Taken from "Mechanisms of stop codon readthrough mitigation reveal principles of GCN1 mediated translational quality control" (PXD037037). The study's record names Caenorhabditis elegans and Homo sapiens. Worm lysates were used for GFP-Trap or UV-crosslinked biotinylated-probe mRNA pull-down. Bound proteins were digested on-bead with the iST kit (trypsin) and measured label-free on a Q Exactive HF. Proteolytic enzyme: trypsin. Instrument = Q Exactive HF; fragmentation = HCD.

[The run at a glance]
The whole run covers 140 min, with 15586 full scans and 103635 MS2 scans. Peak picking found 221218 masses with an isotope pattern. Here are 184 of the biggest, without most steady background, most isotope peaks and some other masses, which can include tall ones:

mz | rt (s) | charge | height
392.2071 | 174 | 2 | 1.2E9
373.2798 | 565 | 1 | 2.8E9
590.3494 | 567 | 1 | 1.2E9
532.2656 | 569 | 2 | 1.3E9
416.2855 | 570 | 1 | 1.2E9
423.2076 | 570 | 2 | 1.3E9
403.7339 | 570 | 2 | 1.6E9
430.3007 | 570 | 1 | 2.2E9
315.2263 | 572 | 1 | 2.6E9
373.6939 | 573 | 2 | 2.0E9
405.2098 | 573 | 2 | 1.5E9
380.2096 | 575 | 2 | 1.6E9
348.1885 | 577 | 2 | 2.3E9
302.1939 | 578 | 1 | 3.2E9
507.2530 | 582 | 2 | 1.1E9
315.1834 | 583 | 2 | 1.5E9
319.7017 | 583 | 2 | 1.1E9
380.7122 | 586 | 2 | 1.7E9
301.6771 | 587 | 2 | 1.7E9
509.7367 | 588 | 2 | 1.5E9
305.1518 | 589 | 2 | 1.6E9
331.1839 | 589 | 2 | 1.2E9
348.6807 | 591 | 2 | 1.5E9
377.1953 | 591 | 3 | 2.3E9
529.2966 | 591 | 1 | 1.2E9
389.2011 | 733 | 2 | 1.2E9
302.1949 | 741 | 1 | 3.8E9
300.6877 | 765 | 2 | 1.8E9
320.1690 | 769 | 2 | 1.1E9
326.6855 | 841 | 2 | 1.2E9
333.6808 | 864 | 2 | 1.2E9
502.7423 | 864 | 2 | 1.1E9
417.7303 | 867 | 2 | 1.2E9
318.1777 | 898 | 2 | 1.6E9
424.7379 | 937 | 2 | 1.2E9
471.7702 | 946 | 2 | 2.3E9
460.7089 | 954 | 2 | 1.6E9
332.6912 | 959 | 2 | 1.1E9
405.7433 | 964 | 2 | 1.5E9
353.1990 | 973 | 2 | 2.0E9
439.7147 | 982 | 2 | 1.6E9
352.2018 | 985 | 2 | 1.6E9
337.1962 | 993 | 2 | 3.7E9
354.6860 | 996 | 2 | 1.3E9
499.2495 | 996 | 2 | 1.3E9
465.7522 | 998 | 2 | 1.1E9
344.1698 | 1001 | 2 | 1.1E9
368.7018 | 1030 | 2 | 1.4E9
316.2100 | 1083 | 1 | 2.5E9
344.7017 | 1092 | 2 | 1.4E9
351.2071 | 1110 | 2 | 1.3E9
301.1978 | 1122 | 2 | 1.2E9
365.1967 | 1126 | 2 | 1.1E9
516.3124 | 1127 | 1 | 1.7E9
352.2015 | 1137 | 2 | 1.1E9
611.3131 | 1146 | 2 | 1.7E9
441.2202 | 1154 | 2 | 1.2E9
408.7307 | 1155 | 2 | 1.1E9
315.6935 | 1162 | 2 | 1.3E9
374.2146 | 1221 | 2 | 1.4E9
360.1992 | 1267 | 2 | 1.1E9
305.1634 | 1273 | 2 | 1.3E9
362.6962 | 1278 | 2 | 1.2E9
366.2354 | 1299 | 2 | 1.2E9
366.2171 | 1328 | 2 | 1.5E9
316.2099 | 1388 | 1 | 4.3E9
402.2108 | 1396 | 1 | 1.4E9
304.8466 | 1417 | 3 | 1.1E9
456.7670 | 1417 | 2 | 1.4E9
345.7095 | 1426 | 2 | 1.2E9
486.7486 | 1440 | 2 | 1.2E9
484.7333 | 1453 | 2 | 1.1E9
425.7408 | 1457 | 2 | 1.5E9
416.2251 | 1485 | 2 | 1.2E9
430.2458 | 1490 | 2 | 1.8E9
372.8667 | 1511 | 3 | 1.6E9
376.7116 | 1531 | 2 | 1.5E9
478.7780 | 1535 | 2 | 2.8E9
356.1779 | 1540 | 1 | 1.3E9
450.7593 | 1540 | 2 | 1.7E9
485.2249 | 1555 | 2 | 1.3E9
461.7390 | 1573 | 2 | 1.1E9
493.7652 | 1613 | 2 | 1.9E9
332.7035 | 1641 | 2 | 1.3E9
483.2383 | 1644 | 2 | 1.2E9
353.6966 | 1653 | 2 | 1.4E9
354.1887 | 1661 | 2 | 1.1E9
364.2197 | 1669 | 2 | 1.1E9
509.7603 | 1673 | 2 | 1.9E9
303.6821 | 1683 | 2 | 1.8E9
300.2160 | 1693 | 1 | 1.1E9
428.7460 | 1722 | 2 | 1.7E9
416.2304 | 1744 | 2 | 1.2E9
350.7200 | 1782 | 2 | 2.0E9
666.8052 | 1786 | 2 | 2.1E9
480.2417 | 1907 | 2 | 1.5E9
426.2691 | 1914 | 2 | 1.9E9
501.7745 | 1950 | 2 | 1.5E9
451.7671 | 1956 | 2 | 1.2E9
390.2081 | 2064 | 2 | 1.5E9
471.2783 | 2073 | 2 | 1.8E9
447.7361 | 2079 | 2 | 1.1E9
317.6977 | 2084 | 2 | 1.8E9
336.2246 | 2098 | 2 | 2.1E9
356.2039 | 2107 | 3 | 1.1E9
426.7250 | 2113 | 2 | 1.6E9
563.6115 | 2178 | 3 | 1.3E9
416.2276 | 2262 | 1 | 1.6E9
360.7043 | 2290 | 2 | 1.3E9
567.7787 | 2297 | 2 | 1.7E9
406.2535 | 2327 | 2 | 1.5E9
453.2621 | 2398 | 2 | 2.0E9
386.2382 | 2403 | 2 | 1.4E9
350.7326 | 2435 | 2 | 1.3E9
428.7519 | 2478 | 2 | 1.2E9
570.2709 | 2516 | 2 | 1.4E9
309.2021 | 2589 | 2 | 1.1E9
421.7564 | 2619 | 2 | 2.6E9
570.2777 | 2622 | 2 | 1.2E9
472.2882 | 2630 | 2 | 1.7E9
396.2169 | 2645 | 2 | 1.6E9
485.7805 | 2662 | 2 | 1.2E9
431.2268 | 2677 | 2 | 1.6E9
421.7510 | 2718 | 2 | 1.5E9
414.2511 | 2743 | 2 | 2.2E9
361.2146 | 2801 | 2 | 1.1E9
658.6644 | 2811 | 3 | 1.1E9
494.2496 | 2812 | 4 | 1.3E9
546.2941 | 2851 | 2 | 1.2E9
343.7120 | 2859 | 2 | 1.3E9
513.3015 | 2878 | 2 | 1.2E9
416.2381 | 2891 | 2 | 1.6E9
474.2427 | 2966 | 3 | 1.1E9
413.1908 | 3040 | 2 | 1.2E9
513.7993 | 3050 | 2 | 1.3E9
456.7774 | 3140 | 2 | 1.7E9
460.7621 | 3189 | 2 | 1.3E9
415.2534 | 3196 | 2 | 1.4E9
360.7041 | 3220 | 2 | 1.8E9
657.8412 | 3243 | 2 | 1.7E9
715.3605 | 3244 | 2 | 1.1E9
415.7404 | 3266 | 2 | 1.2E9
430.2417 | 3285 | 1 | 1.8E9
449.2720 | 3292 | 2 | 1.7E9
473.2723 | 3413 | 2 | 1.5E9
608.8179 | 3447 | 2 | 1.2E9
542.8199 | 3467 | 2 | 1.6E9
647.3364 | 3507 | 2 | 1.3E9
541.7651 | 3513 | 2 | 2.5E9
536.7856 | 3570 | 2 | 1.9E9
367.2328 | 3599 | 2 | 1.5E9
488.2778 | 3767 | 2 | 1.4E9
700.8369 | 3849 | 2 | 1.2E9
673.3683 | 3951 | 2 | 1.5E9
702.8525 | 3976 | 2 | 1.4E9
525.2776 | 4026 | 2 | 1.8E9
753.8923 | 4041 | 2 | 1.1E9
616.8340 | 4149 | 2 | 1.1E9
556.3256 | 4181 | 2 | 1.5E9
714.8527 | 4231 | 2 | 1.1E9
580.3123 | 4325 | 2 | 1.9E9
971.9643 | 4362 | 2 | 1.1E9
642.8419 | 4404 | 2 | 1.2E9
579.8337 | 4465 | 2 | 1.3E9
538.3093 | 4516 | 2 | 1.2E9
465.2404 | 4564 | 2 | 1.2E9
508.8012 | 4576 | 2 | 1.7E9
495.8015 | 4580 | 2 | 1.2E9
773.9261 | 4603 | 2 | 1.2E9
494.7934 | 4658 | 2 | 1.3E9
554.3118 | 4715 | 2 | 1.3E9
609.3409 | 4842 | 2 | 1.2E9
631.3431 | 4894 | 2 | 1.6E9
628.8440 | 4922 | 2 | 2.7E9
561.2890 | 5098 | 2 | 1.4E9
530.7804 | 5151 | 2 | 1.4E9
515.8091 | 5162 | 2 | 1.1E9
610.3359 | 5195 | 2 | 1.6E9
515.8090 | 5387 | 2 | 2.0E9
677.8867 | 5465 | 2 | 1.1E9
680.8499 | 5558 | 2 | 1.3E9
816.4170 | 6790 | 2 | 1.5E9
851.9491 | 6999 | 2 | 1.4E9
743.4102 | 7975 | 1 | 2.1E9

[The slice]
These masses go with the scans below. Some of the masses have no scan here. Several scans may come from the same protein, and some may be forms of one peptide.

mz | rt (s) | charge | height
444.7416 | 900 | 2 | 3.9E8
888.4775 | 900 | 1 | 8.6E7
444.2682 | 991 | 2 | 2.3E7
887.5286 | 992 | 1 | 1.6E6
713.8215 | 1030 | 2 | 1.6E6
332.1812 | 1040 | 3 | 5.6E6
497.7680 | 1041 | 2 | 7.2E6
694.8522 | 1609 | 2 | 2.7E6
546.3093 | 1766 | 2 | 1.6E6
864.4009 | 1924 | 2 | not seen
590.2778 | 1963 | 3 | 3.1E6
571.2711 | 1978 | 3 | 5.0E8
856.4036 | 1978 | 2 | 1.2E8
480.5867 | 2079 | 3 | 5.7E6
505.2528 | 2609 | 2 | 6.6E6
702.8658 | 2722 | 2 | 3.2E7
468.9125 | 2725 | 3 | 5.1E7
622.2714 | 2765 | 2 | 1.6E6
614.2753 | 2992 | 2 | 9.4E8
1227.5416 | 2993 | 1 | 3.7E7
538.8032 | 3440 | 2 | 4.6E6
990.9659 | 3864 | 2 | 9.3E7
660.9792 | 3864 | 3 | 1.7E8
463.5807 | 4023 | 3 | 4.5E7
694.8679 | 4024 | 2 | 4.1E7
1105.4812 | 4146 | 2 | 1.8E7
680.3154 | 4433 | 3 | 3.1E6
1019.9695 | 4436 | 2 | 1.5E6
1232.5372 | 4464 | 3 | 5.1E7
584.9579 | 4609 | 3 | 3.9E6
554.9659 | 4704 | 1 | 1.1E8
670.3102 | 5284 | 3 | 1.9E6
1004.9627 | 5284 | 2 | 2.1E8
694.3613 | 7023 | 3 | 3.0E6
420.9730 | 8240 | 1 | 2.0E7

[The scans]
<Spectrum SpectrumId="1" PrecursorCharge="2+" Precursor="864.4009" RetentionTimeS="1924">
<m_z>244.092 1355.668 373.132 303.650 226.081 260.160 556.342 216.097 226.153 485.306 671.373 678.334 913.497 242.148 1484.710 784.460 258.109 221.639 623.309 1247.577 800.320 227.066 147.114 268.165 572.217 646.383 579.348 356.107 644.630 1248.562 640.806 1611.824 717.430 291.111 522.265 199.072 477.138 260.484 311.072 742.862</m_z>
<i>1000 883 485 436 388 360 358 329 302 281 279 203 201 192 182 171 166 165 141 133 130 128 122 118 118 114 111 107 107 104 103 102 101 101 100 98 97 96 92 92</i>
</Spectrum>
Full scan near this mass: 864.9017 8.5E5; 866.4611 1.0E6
Fragment matches:
147.114	y1
216.097	a2
226.081	b2-H2O
226.153	internal PK
227.066	b2-NH3
242.148	y2-H2O
244.092	b2
260.160	y2
356.107	b3-NH3
373.132	b3
485.306	y4
556.342	y5
572.217	internal PSEEE
671.373	y6
678.334	y12^2+
742.862	y13^2+
784.460	y7
913.497	y8
1355.668	y12
1484.710	y13
Call: NEEPSEEEIDAPKP(ox)K
Chance of being right: 75%

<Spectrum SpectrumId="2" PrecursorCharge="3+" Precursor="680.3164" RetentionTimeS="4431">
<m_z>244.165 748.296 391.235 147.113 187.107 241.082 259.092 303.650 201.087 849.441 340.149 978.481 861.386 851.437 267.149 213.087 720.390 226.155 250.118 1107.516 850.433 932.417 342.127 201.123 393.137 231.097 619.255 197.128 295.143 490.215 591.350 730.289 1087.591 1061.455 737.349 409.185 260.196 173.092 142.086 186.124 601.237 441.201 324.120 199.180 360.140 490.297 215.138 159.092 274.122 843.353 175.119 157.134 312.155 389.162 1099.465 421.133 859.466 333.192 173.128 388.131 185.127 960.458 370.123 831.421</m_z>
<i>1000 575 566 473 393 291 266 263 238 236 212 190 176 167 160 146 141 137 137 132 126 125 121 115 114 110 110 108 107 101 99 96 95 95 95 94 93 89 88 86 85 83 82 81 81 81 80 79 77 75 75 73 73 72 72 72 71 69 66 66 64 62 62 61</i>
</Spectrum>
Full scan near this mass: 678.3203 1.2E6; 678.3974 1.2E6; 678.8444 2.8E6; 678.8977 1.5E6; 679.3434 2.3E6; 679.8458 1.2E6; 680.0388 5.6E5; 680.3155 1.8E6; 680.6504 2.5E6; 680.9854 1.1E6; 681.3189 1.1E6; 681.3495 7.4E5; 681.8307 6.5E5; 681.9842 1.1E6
Fragment matches:
147.113	y1
157.134	internal IA-CO
173.092	internal AE-CO
173.128	internal TV-CO
185.127	internal IA
201.087	internal AE
201.123	internal TV
213.087	internal TE-H2O
226.155	y2-H2O
231.097	internal TE
241.082	internal EE-H2O
244.165	y2
259.092	internal EE
342.127	internal TEE-H2O
360.140	internal TEE
370.123	internal EEE-H2O
388.131	internal EEE
389.162	b3
391.235	y3
490.215	b4
490.297	y4
591.350	y5
601.237	b5-H2O
619.255	b5
720.390	y6
730.289	b6-H2O
748.296	b6
831.421	y7-H2O
849.441	y7
861.386	b7
932.417	b8
960.458	y8-H2O
978.481	y8
1061.455	b9
1107.516	y9
Call: SDK(cm)TEEIAEEEETVFPK
Chance of being right: 70%

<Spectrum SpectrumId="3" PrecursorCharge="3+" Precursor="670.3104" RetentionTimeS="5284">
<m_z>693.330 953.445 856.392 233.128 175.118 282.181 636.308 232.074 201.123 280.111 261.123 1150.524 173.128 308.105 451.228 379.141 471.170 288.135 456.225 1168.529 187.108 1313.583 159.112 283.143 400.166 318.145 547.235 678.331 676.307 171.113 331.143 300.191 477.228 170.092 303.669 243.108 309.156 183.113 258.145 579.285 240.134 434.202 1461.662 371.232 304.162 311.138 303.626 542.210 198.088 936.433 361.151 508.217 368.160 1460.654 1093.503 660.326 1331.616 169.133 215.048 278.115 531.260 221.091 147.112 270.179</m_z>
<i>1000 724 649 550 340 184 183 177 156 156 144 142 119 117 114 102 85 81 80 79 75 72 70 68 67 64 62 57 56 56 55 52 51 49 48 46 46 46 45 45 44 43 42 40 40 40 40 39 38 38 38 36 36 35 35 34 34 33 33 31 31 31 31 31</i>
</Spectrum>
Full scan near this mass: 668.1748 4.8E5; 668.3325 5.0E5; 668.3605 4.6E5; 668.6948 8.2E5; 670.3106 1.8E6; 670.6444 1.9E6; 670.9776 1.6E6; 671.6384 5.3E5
Fragment matches:
159.112	internal SV-CO
171.113	internal VA
173.128	a2
175.118	y1
183.113	b2-H2O
187.108	internal SV
201.123	b2
221.091	internal YG
232.074	internal AC(cam)
233.128	internal PY-CO
240.134	internal SVA-H2O
243.108	internal GGQ
258.145	internal SVA
261.123	internal PY
278.115	internal YGG
280.111	internal C(cam)F-CO
282.181	b3-H2O
283.143	internal FY-CO
300.191	b3
304.162	y2
308.105	internal C(cam)F
311.138	internal FY
318.145	internal PYG
331.143	internal VAC(cam)
368.160	internal FYG
371.232	b4
379.141	internal AC(cam)F
434.202	y3-NH3
451.228	y3
471.170	internal C(cam)FY
477.228	y8^2+
531.260	b5
579.285	y4
636.308	y5
660.326	b6-H2O
676.307	y6-NH3
678.331	b6
693.330	y6
856.392	y7
953.445	y8
1093.503	y10-H2O
1150.524	y11-H2O
1168.529	y11
1313.583	y12-H2O
1331.616	y12
1460.654	y13-H2O
1461.662	y13-H2O isotope
Call: LSVAC(cam)FYGGTPYGGQFER
Chance of being right: 99%

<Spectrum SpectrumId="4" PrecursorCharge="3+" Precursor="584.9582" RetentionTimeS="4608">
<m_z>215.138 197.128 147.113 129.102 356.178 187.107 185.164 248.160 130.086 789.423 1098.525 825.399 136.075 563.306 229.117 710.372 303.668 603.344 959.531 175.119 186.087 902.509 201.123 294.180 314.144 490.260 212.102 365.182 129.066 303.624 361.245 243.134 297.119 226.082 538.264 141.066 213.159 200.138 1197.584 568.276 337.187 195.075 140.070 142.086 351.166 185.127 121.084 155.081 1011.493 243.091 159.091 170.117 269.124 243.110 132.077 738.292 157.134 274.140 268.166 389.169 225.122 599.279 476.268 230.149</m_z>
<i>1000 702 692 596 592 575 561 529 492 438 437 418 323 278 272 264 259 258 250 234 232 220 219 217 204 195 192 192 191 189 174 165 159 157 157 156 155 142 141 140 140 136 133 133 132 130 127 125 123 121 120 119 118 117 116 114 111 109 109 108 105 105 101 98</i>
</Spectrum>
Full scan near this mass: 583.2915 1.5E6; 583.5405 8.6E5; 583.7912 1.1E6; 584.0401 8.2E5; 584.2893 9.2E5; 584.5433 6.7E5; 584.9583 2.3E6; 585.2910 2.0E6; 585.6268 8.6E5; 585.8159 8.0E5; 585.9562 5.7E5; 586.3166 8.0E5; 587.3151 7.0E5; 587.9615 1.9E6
Fragment matches:
129.102	y1-H2O
130.086	y1-NH3
147.113	y1
215.138	a2
225.122	b2-H2O
230.149	y2-H2O
243.134	b2
248.160	y2
314.144	internal ANQ
361.245	y3
389.169	internal SK(cm)D
476.268	y4
538.264	b5-H2O
563.306	y5
710.372	y6
825.399	y7
1011.493	y8
1098.525	y9
1197.584	y10
Call: ELANQVSK(cm)DFSDITK
Chance of being right: 75%

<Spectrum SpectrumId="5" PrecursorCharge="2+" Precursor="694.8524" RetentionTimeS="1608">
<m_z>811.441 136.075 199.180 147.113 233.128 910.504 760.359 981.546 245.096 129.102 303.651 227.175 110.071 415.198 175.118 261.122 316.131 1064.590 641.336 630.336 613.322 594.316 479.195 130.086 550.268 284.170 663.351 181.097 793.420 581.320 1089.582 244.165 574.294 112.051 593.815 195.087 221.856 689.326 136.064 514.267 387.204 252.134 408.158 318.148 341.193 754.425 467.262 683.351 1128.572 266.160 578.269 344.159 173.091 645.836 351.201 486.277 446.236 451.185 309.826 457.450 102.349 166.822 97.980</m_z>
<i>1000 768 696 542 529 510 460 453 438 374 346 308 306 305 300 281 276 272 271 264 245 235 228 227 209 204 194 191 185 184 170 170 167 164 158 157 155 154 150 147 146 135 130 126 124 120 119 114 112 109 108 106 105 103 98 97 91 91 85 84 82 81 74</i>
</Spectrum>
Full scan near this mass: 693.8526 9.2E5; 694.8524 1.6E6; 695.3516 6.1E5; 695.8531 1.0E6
Fragment matches:
110.071	immonium H
129.102	y1-H2O
130.086	y1-NH3
136.075	immonium Y
147.113	y1
195.087	internal GH
233.128	a2
245.096	internal PM(ox)
261.122	b2
266.160	y2-H2O
284.170	y2
316.131	internal PM(ox)A
318.148	internal M(ox)AV
341.193	y3
344.159	b3-CH4SO
408.158	b3
415.198	b4-CH4SO
479.195	b4
514.267	b5-CH4SO
550.268	a5
578.269	b5
581.320	y11-CH4SO^2+
613.322	y11^2+
641.336	y5
754.425	y6
811.441	y7
910.504	y8
981.546	y9
1064.590	y10-CH4SO
1128.572	y10
Call: YPM(ox)AVGLNK(cm)GHK
Chance of being right: 75%

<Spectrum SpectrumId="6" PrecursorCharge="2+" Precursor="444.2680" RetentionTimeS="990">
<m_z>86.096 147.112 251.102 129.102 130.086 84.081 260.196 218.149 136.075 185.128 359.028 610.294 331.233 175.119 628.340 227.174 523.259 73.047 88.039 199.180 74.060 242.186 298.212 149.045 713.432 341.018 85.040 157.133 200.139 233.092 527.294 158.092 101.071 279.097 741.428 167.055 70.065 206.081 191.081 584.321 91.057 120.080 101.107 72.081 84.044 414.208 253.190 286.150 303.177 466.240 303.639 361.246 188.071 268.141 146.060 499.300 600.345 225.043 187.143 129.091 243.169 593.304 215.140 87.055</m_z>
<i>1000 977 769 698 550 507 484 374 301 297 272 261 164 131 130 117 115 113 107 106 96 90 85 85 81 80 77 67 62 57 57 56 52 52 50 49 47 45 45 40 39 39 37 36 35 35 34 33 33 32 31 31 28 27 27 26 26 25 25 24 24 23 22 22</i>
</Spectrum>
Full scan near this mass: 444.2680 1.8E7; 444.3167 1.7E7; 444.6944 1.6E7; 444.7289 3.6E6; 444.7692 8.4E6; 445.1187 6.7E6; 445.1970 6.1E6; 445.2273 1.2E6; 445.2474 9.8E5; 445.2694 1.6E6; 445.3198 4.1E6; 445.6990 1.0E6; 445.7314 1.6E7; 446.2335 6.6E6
Fragment matches:
74.060	immonium T
84.044	immonium E-H2O
84.081	immonium K-NH3
86.096	immonium L/I
101.071	a1
101.107	immonium K
129.102	y1-H2O
130.086	y1-NH3
147.112	y1
242.186	y2-H2O
243.169	y2-NH3
260.196	y2
268.141	b2-NH3
361.246	y3
414.208	b3
499.300	a4
527.294	b4
600.345	a5
628.340	b5
713.432	a6
741.428	b6
Call: QREITLK
Chance of being right: 85%

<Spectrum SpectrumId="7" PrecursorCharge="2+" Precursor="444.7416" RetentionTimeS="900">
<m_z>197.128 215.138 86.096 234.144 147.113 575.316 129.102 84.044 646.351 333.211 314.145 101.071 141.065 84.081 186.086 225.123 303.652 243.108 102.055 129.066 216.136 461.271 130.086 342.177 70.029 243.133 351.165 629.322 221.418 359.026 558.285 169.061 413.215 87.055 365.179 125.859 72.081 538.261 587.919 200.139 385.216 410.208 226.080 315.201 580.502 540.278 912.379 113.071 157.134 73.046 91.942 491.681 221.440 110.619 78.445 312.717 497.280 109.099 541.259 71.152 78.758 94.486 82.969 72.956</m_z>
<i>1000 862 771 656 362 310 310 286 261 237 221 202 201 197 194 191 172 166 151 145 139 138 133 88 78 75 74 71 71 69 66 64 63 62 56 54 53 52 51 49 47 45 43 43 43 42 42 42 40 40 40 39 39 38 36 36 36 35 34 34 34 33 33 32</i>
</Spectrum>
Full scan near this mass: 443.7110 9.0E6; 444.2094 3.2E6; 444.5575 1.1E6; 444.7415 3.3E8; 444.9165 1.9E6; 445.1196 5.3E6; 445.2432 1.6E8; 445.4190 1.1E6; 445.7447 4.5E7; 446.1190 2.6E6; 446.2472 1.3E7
Fragment matches:
72.081	immonium V
84.044	immonium E-H2O
84.081	immonium K-NH3
86.096	immonium L/I
87.055	immonium N
101.071	immonium Q
102.055	a1
129.102	y1-H2O
130.086	y1-NH3
147.113	y1
186.086	internal AN
215.138	a2
216.136	y2-H2O
225.123	b2-H2O
234.144	y2
243.108	internal NQ
243.133	b2
314.145	internal ANQ
315.201	y3-H2O
333.211	y3
342.177	internal NQV
410.208	b4-H2O
413.215	internal ANQV
461.271	y4
538.261	b5-H2O
558.285	y5-NH3
575.316	y5
629.322	y6-NH3
646.351	y6
Call: ELANQVSK
Chance of being right: 99%

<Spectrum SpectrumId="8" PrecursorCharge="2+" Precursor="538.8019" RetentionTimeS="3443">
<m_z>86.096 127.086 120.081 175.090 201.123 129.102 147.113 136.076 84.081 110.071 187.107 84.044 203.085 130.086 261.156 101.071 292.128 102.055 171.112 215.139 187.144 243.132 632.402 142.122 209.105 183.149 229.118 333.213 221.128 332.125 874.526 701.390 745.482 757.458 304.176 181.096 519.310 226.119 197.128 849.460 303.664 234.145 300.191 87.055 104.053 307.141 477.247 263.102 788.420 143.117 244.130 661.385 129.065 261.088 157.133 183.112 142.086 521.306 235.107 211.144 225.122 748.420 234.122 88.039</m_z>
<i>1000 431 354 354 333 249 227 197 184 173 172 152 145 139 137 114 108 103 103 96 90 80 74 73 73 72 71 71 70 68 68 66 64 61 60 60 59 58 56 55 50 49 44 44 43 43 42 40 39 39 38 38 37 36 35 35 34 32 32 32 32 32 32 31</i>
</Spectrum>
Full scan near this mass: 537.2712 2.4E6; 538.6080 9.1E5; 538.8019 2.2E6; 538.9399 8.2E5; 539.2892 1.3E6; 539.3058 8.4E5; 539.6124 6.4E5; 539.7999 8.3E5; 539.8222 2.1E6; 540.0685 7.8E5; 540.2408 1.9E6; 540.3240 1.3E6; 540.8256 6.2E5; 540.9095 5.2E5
Fragment matches:
84.044	immonium E-H2O
84.081	immonium K-NH3
86.096	immonium L/I
102.055	immonium E
104.053	immonium M
129.102	y1-H2O
130.086	y1-NH3
147.113	y1
175.090	a2
203.085	b2
234.145	y2
332.125	b3
333.213	y3
519.310	y4
632.402	y5
745.482	y6
874.526	y7
Call: AMELLK(cm)VSK
Chance of being right: 75%

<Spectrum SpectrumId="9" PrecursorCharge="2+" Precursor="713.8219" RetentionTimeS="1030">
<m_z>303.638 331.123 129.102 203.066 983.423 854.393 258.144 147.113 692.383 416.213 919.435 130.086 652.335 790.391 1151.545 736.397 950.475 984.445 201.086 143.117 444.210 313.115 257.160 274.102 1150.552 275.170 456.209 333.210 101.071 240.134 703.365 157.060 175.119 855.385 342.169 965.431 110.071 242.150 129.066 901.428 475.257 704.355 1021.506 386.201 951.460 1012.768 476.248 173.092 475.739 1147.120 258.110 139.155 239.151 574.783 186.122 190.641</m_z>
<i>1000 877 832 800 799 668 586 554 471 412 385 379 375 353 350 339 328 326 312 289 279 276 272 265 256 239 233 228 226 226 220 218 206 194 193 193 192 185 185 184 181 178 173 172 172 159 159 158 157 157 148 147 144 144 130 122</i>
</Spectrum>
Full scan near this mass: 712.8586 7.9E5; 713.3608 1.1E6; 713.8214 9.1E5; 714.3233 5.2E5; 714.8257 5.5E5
Fragment matches:
129.102	y1-H2O
130.086	y1-NH3
147.113	y1
203.066	b2
242.150	internal AGL
274.102	b3
313.115	b4-H2O
331.123	b4
333.210	y2
416.213	a5
444.210	b5
652.335	y5
703.365	y6-CH4SO
790.391	y7-CH4SO
854.393	y7
919.435	y8-CH4SO
965.431	y8-H2O
983.423	y8
Call: SDAGLESDTAM(ox)K(cm)K
Chance of being right: 75%

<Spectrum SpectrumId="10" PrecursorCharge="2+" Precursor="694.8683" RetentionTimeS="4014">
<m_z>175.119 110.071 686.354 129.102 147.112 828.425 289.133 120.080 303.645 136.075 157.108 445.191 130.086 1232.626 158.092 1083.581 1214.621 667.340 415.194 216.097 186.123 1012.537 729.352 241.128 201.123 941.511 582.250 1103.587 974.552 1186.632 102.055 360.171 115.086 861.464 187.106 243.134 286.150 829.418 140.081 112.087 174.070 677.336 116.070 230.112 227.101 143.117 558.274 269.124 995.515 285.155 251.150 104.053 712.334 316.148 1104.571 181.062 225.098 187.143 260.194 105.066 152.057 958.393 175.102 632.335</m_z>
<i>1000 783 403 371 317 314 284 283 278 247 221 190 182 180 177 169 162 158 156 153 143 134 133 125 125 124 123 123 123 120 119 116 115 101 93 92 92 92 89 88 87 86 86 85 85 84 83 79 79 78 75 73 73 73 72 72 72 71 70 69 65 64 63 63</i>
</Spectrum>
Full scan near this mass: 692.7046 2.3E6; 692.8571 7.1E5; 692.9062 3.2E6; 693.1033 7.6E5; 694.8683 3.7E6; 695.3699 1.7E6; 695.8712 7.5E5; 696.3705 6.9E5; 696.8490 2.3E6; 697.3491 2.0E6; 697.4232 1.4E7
Fragment matches:
102.055	immonium E
104.053	immonium M
112.087	immonium R-NH3
157.108	y1-H2O
158.092	y1-NH3
175.119	y1
201.123	internal LS
243.134	internal EL
269.124	b2-NH3
286.150	b2
289.133	y2-NH3
360.171	y3-NH3
415.194	b3
686.354	precursor-NH3^2+
712.334	b6-NH3
729.352	b6
828.425	b7
861.464	y8
941.511	b8
974.552	y9
995.515	b9-NH3
1012.537	b9
1083.581	b10
1103.587	y10
1186.632	a11
1214.621	b11
1232.626	y11
Call: REELSNVLAAMR
Chance of being right: 99%

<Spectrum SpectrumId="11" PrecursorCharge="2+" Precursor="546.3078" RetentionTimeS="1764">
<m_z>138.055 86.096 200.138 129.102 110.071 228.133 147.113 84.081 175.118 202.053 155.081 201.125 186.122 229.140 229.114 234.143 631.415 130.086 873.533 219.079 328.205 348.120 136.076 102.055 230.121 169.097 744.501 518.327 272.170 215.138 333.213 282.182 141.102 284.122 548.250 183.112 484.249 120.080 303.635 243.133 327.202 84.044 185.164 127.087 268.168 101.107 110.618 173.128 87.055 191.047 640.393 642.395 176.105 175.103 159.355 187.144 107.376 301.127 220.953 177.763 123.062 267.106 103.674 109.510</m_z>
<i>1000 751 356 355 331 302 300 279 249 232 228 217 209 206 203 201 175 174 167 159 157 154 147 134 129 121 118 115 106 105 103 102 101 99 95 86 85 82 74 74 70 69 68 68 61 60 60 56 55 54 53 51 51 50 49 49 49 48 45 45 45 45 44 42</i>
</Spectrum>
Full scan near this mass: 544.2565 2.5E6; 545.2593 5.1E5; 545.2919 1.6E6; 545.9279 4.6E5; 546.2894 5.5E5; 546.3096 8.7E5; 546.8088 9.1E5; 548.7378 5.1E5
Fragment matches:
84.044	immonium E-H2O
84.081	immonium K-NH3
86.096	immonium L/I
101.107	immonium K
102.055	immonium E
129.102	y1-H2O
130.086	y1-NH3
147.113	y1
155.081	b2-CH4SO
219.079	b2
234.143	y2
284.122	b3-CH4SO
333.213	y3
348.120	b3
518.327	y4
631.415	y5
744.501	y6
873.533	y7
Call: AM(ox)ELLK(cam)VSK
Chance of being right: 90%

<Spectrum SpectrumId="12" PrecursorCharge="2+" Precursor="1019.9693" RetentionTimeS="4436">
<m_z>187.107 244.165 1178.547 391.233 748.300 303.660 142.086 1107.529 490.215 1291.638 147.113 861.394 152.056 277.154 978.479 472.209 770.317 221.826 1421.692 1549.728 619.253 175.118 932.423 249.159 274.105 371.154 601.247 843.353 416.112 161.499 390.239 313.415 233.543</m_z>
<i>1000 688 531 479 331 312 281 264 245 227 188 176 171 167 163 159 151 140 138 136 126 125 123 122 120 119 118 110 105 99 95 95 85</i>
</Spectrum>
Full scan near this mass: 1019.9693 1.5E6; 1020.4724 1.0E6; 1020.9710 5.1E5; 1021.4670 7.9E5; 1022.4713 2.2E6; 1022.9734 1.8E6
Fragment matches:
147.113	y1
244.165	y2
371.154	b3-H2O
391.233	y3
472.209	b4-H2O
490.215	b4
601.247	b5-H2O
619.253	b5
748.300	b6
861.394	b7
932.423	b8
978.479	y8
1107.529	y9
1178.547	y10
1291.638	y11
1549.728	y13
Call: SDK(cm)TEEIAEEEETVFPK
Chance of being right: 70%

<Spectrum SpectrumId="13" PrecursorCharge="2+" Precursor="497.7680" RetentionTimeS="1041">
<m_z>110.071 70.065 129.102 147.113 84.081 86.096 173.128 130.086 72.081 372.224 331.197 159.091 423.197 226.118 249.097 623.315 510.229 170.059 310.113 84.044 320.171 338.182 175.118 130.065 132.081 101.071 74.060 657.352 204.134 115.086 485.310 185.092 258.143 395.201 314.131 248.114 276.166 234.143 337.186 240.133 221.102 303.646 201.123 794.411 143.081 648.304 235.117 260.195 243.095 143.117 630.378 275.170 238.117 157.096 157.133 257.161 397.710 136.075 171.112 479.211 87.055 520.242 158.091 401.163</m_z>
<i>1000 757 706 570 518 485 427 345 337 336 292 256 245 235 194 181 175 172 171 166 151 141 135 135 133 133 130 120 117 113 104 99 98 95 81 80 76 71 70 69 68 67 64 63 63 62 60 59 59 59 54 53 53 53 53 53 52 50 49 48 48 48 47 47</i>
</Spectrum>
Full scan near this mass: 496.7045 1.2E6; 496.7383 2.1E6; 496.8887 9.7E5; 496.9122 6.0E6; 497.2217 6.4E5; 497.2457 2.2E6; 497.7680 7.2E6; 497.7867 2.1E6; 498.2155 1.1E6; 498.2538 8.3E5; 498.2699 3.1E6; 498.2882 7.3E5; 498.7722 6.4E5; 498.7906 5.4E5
Fragment matches:
70.065	immonium P
84.044	immonium Q-NH3
84.081	immonium K-NH3
86.096	immonium L/I
101.071	immonium Q
110.071	immonium H
129.102	y1-H2O
130.086	y1-NH3
147.113	y1
173.128	a2
201.123	b2
226.118	internal PQ
257.161	y2-H2O
258.143	y2-NH3
275.170	y2
310.113	internal HGD
320.171	b3-H2O
338.182	b3
372.224	y3
395.201	b4
397.710	y7^2+
423.197	internal LHGD
485.310	y4
510.229	b5
623.315	b6
657.352	y6
794.411	y7
Call: SLHGDIPQK
Chance of being right: 99%

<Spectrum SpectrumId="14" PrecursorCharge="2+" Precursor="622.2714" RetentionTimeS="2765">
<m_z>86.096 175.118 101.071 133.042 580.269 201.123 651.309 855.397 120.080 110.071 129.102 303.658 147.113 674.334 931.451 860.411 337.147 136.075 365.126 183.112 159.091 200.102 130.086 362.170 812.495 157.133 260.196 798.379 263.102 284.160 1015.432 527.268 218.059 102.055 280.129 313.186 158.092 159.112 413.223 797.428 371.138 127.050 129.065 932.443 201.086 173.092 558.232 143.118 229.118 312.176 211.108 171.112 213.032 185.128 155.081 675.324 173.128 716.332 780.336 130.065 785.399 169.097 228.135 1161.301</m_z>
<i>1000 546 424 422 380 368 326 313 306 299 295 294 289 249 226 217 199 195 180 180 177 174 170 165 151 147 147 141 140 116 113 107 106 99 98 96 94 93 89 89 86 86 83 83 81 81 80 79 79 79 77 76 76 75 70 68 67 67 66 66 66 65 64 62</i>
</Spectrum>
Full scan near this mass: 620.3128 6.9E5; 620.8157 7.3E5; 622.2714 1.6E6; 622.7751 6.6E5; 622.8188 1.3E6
Fragment matches:
102.055	a1
120.080	immonium F
133.042	immonium C(cam)
136.075	immonium Y
158.092	y1-NH3
175.118	y1
201.123	a2
211.108	b2-H2O
229.118	b2
365.126	internal C(cam)GF
371.138	b3-H2O
580.269	y4
651.309	y5
798.379	y6
855.397	y7
1015.432	y8
Call: EVC(cam)GFAP(ox)YER
Chance of being right: 70%

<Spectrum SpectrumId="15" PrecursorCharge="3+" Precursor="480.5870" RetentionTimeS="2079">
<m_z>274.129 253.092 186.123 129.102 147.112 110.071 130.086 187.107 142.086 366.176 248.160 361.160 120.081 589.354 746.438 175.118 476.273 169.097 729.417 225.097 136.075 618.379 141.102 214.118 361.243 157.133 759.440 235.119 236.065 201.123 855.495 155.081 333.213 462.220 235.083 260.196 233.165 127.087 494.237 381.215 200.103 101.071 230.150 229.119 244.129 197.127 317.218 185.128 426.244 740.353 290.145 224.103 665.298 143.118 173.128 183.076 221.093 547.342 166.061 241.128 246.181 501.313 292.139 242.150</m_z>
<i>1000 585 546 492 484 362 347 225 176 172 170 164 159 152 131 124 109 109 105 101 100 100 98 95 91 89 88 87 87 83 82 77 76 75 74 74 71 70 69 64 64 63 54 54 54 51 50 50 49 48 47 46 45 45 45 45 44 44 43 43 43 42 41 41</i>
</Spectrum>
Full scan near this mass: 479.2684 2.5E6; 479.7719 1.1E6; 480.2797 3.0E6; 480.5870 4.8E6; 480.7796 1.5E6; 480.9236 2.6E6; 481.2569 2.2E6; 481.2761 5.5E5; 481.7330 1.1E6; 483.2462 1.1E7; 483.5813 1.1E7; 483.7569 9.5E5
Fragment matches:
101.071	immonium Q
110.071	immonium H
129.102	y1-H2O
130.086	y1-NH3
147.112	y1
225.097	a2
230.150	y2-H2O
235.083	b2-H2O
248.160	y2
253.092	b2
361.243	y3
366.176	b3
476.273	y4
494.237	b4
589.354	y5
665.298	b6
Call: DHIQNGK(cm)LDLTK
Chance of being right: 75%

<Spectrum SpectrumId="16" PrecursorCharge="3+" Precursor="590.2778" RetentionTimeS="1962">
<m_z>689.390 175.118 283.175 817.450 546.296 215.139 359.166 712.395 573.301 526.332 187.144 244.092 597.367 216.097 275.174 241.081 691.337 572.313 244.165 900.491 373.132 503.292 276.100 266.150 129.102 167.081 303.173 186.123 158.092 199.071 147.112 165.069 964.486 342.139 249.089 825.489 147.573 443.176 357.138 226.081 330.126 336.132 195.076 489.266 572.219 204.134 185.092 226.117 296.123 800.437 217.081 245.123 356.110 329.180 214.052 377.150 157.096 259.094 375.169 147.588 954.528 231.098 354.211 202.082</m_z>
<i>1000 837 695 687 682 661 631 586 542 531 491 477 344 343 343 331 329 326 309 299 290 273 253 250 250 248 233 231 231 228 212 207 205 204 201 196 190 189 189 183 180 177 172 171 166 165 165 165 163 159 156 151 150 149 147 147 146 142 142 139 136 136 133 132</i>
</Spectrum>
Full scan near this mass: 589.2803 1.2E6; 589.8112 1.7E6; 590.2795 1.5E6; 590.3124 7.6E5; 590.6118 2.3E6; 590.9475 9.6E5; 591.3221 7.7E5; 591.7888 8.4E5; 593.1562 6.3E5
Fragment matches:
129.102	y1-H2O
147.112	y1
216.097	a2
226.081	b2-H2O
244.092	b2
244.165	y2
354.211	internal APK(cam)
356.110	b3-NH3
373.132	b3
443.176	internal EEPS
526.332	y4
572.219	internal PSEEE
597.367	y5
712.395	y6
825.489	y7
954.528	y8
Call: NEEPSEEEIDAPK(cam)PK
Chance of being right: 70%

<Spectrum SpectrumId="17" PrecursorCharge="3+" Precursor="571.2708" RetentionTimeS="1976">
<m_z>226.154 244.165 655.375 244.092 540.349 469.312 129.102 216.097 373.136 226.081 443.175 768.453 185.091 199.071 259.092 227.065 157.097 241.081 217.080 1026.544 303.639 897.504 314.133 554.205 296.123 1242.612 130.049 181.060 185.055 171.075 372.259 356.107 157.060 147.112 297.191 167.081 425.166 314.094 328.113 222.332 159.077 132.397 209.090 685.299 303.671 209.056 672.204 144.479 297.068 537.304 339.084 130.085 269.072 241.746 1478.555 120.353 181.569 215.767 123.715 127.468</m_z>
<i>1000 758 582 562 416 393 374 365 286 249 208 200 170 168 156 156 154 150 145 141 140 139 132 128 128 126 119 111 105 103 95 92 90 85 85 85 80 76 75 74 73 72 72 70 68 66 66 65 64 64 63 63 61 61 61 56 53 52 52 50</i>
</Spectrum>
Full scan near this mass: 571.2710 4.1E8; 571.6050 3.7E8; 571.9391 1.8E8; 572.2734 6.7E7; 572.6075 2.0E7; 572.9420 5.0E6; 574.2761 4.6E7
Fragment matches:
129.102	y1-H2O
130.085	y1-NH3
147.112	y1
157.097	internal PS-CO
167.081	internal PS-H2O
185.091	internal PS
199.071	internal SE-H2O
216.097	a2
217.080	internal SE
226.081	b2-H2O
226.154	y2-H2O
227.065	b2-NH3
241.081	internal EE-H2O
244.092	b2
244.165	y2
259.092	internal EE
296.123	internal EPS-H2O
297.191	internal APK
314.133	internal EPS
356.107	b3-NH3
372.259	y3
373.136	b3
443.175	internal EEPS
469.312	y4
540.349	y5
655.375	y6
685.299	internal PSEEEI
768.453	y7
897.504	y8
1026.544	y9
1242.612	y11
Call: NEEPSEEEIDAPKPK
Chance of being right: 99%

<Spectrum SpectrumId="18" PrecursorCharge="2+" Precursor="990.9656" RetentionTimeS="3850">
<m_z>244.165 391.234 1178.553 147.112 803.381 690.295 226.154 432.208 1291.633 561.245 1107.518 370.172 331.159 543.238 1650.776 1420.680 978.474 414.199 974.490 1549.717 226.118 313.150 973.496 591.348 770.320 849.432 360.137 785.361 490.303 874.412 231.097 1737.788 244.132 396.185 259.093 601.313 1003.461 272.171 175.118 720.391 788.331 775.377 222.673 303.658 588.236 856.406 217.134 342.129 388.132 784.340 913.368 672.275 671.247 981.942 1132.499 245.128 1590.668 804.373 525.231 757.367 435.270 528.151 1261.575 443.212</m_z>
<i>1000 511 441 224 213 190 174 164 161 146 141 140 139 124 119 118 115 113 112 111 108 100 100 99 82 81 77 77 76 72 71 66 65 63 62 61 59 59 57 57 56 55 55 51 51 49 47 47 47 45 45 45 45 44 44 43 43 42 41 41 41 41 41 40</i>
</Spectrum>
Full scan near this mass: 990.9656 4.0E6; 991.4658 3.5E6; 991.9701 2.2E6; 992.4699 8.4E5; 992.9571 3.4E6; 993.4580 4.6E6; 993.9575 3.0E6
Fragment matches:
147.112	y1
217.134	internal FP-CO
226.154	y2-H2O
231.097	internal TE
244.165	y2
245.128	internal FP
259.093	internal EE
313.150	b3-H2O
331.159	b3
342.129	internal TEE-H2O
360.137	internal TEE
388.132	internal EEE
391.234	y3
414.199	b4-H2O
432.208	b4
443.212	internal EEIA
490.303	y4
543.238	b5-H2O
561.245	b5
591.348	y5
672.275	b6-H2O
690.295	b6
720.391	y6
775.377	a7
785.361	b7-H2O
803.381	b7
849.432	y7
856.406	b8-H2O
874.412	b8
978.474	y8
1003.461	b9
1107.518	y9
1132.499	b10
1178.553	y10
1291.633	y11
1420.680	y12
1549.717	y13
1650.776	y14
Call: SDKTEEIAEEEETVFPK
Chance of being right: 99%

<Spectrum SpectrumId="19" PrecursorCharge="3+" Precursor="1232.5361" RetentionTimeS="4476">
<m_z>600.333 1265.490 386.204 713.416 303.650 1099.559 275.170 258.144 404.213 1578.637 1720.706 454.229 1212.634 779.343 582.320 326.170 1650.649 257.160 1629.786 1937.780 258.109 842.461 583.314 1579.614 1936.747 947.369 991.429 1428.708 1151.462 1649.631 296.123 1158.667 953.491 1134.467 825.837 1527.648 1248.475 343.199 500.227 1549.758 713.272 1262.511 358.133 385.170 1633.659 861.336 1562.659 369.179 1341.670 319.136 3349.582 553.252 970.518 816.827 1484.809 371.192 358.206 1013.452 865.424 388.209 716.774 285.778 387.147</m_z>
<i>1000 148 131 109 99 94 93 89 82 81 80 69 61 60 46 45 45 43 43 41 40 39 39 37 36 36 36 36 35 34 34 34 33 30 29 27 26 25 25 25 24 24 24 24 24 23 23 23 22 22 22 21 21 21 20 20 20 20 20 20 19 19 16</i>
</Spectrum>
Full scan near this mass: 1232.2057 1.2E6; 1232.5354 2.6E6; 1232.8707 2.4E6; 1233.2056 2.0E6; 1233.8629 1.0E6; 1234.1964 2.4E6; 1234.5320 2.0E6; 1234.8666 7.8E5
Fragment matches:
257.160	y2-H2O
258.109	internal EQ
258.144	y2-NH3
275.170	y2
319.136	b3
326.170	internal PVE
371.192	internal IEQ
385.170	internal PSEA
386.204	y3-H2O
387.147	internal EQE
404.213	y3
454.229	internal PVEQ
553.252	b5
582.320	y5-H2O
583.314	y5-NH3
600.333	y5
713.416	y6
716.774	b13-NH3^2+
779.343	b7
816.827	b15-NH3^2+
842.461	y7
953.491	y8-NH3
970.518	y8
991.429	b9
1099.559	y9
1151.462	b10
1212.634	y10
1248.475	b11-NH3
1265.490	b11
1341.670	y11
1428.708	y12
1562.659	y28-H2O^2+
1578.637	b14
1629.786	y14
1720.706	b16
1936.747	b18
Call: NGFPHPEPDC(cam)NPSEAASEESNSEIEQEIPVEQK with an M+1 precursor
Chance of being right: 50%

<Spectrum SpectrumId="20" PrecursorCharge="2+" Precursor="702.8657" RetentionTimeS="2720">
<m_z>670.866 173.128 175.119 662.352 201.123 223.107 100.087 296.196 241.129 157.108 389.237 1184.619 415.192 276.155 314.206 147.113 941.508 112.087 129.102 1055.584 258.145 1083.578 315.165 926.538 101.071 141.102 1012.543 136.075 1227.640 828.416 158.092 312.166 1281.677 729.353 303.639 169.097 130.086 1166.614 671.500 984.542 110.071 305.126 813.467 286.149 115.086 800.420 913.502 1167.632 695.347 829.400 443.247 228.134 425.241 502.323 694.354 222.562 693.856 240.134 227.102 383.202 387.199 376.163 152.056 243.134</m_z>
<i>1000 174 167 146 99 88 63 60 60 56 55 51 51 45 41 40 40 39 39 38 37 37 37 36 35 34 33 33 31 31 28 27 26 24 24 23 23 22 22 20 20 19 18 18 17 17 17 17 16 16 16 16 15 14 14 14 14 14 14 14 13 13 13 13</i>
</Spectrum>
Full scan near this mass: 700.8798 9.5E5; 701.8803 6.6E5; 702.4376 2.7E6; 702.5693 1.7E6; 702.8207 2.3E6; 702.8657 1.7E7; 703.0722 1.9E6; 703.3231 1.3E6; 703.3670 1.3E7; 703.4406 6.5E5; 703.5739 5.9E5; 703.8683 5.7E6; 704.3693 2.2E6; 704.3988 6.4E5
Relative to scan 10, the neutral mass is about 15.99 Da heavier. The peaks in common include that scan's b2, b3, b6, b7, b8, b9, b10 and y1.
Fragment matches:
112.087	immonium R-NH3
157.108	y1-H2O
158.092	y1-NH3
175.119	y1
286.149	b2
305.126	y2-NH3
376.163	y3-NH3
387.199	a3
415.192	b3
670.866	precursor-CH4SO^2+
693.856	precursor-H2O^2+
694.354	precursor-NH3^2+
729.353	b6
800.420	a7
828.416	b7
913.502	a8
926.538	y9-CH4SO
941.508	b8
984.542	a9
1012.543	b9
1055.584	a10
1083.578	b10
1166.614	b11-CH4SO
1184.619	y11-CH4SO
Call: REELSNVLAAM(ox)R
Chance of being right: 99%

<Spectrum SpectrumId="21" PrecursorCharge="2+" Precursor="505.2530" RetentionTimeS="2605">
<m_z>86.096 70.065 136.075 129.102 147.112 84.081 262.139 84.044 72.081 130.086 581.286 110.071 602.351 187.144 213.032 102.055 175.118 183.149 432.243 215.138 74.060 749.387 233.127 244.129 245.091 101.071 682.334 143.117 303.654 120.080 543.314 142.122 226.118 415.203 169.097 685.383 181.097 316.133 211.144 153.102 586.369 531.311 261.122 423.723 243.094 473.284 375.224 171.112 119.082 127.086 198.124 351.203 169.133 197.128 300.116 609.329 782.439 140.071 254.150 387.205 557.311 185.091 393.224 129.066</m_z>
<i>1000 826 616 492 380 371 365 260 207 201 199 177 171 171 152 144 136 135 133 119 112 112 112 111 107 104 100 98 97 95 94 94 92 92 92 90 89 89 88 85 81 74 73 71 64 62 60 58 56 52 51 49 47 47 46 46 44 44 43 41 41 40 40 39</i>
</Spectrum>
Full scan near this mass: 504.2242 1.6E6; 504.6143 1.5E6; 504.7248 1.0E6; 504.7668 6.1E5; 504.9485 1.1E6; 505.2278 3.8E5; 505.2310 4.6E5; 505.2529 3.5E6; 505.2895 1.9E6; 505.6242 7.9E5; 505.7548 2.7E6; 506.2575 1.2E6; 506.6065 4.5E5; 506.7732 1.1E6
Fragment matches:
70.065	immonium P
72.081	immonium V
84.081	immonium K-NH3
86.096	immonium L/I
129.102	y1-H2O
130.086	y1-NH3
136.075	immonium Y
143.117	internal AV-CO
147.112	y1
171.112	internal AV
233.127	a2
244.129	y2-H2O
261.122	b2
262.139	y2
316.133	internal PM(ox)A
375.224	y3
415.203	internal PM(ox)AV
423.723	y8^2+
432.243	y4
531.311	y5
602.351	y6
685.383	y7-CH4SO
749.387	y7
782.439	y8-CH4SO
Call: YPM(ox)AVGLN(deam)K
Chance of being right: 99%

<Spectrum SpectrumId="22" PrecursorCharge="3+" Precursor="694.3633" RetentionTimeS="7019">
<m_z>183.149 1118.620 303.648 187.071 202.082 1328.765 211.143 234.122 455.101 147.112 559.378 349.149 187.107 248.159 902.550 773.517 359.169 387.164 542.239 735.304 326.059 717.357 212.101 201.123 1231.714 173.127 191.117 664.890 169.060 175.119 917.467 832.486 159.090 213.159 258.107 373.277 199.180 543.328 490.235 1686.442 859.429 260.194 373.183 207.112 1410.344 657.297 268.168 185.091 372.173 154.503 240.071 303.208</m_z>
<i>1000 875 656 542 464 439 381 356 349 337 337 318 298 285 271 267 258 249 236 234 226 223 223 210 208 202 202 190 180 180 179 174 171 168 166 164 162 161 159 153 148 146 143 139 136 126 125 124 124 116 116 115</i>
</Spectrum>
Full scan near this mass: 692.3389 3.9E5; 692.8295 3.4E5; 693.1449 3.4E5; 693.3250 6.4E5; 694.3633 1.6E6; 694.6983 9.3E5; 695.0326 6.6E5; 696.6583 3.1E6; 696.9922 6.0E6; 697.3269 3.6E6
Fragment matches:
147.112	y1
169.060	b2-H2O
187.071	b2
258.107	b3
260.194	y2
349.149	internal FSN
359.169	internal NFP
373.277	y3
387.164	b4-H2O
559.378	y4
664.890	y11^2+
735.304	b7-H2O
773.517	y6
902.550	y7
1118.620	y9
1231.714	y10
1328.765	y11
Call: EGAFSNFPISEETIK(cm)LLK
Chance of being right: 75%

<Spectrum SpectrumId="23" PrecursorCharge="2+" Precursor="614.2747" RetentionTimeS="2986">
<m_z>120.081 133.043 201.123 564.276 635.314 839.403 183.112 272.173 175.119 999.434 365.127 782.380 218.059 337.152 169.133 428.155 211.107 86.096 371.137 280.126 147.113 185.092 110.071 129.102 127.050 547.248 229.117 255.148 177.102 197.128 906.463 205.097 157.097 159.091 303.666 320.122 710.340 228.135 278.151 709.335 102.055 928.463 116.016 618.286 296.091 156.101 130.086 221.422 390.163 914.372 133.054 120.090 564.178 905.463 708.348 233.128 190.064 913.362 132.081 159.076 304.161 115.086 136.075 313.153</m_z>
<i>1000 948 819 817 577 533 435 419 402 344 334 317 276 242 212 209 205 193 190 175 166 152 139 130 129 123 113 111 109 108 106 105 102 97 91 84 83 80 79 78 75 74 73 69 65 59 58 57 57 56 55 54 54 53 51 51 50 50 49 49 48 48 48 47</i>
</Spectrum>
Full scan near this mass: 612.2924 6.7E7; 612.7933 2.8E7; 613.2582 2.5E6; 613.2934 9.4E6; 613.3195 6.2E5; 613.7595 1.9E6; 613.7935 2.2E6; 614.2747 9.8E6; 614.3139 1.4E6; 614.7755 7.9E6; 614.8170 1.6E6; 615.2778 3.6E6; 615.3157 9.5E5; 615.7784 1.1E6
Fragment matches:
102.055	a1
120.081	immonium F
133.043	immonium C(cam)
136.075	immonium Y
175.119	y1
177.102	internal GF-CO
190.064	internal C(cam)G-CO
201.123	a2
205.097	internal GF
211.107	b2-H2O
218.059	internal C(cam)G
229.117	b2
304.161	y2
365.127	internal C(cam)GF
371.137	b3-H2O
390.163	internal PYE
428.155	b4-H2O
547.248	y4-NH3
564.276	y4
618.286	y5-NH3
635.314	y5
782.380	y6
839.403	y7
999.434	y8
Call: EVC(cam)GFAPYER
Chance of being right: 99%

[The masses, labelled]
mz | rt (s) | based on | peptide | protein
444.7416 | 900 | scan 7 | ELANQVSK | DDX21
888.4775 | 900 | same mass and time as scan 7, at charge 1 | ELANQVSK | DDX21
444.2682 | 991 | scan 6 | QREITLK | DDX21 (or a close relative)
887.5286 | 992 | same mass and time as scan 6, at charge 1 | QREITLK | DDX21 (or a close relative)
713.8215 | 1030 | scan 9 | SDAGLESDTAM(ox)K(cm)K (uncertain) | DDX21, if the peptide is right
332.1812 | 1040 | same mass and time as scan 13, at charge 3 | SLHGDIPQK | DDX21
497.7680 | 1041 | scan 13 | SLHGDIPQK | DDX21
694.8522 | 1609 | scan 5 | YPM(ox)AVGLNK(cm)GHK (uncertain) | RPL36, if the peptide is right
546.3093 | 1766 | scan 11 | AM(ox)ELLK(cam)VSK | RPL36
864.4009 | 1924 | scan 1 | NEEPSEEEIDAPKP(ox)K (uncertain) | DDX21, if the peptide is right
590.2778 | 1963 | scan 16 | NEEPSEEEIDAPK(cam)PK (uncertain) | DDX21, if the peptide is right
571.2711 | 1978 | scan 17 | NEEPSEEEIDAPKPK | DDX21
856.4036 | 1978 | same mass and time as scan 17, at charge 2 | NEEPSEEEIDAPKPK | DDX21
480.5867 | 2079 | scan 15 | DHIQNGK(cm)LDLTK (uncertain) | DDX21, if the peptide is right
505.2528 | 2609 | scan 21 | YPM(ox)AVGLN(deam)K | RPL36
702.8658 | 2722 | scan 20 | REELSNVLAAM(ox)R | RPL36
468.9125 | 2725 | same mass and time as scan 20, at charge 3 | REELSNVLAAM(ox)R | RPL36
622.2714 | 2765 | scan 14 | EVC(cam)GFAP(ox)YER (uncertain) | RPL36, if the peptide is right
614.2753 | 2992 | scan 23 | EVC(cam)GFAPYER | RPL36
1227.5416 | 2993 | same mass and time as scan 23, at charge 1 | EVC(cam)GFAPYER | RPL36
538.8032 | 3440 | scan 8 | AMELLK(cm)VSK (uncertain) | RPL36, if the peptide is right
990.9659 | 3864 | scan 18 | SDKTEEIAEEEETVFPK | DDX21
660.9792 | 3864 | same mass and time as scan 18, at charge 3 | SDKTEEIAEEEETVFPK | DDX21
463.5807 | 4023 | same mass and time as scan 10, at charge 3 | REELSNVLAAMR | RPL36
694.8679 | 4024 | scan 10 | REELSNVLAAMR | RPL36
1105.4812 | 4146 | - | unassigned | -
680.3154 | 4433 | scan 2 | SDK(cm)TEEIAEEEETVFPK (uncertain) | DDX21, if the peptide is right
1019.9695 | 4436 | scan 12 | SDK(cm)TEEIAEEEETVFPK (uncertain) | DDX21, if the peptide is right
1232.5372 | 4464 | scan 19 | NGFPHPEPDC(cam)NPSEAASEESNSEIEQEIPVEQK with an M+1 precursor (uncertain) | DDX21, if the peptide is right
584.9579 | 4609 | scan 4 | ELANQVSK(cm)DFSDITK (uncertain) | DDX21, if the peptide is right
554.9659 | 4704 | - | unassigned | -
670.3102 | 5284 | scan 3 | LSVAC(cam)FYGGTPYGGQFER | DDX21
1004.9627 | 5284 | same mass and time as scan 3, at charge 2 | LSVAC(cam)FYGGTPYGGQFER | DDX21
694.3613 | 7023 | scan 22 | EGAFSNFPISEETIK(cm)LLK (uncertain) | DDX21 (or a close relative), if the peptide is right
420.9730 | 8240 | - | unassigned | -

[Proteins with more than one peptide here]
- Scans 3, 6, 7, 13, 17 and 18: 6 peptides of Nucleolar RNA helicase 2 (DDX21, Q9NR30, Homo sapiens). These scans cover residues 38-54, 117-131, 271-278, 287-304 and 466-481 of its 783 residues. 1 of the peptides could also come from a close relative. Scans 1, 2, 4, 9, 12, 15, 16, 19 and 22 may belong here too.
- Scans 10, 11, 20, 21 and 23: 4 peptides of Large ribosomal subunit protein eL36 (RPL36, Q9Y3U8, Homo sapiens). These scans cover residues 5-13, 46-55, 57-65 and 87-98 of its 105 residues. Scans 5, 8 and 14 may belong here too.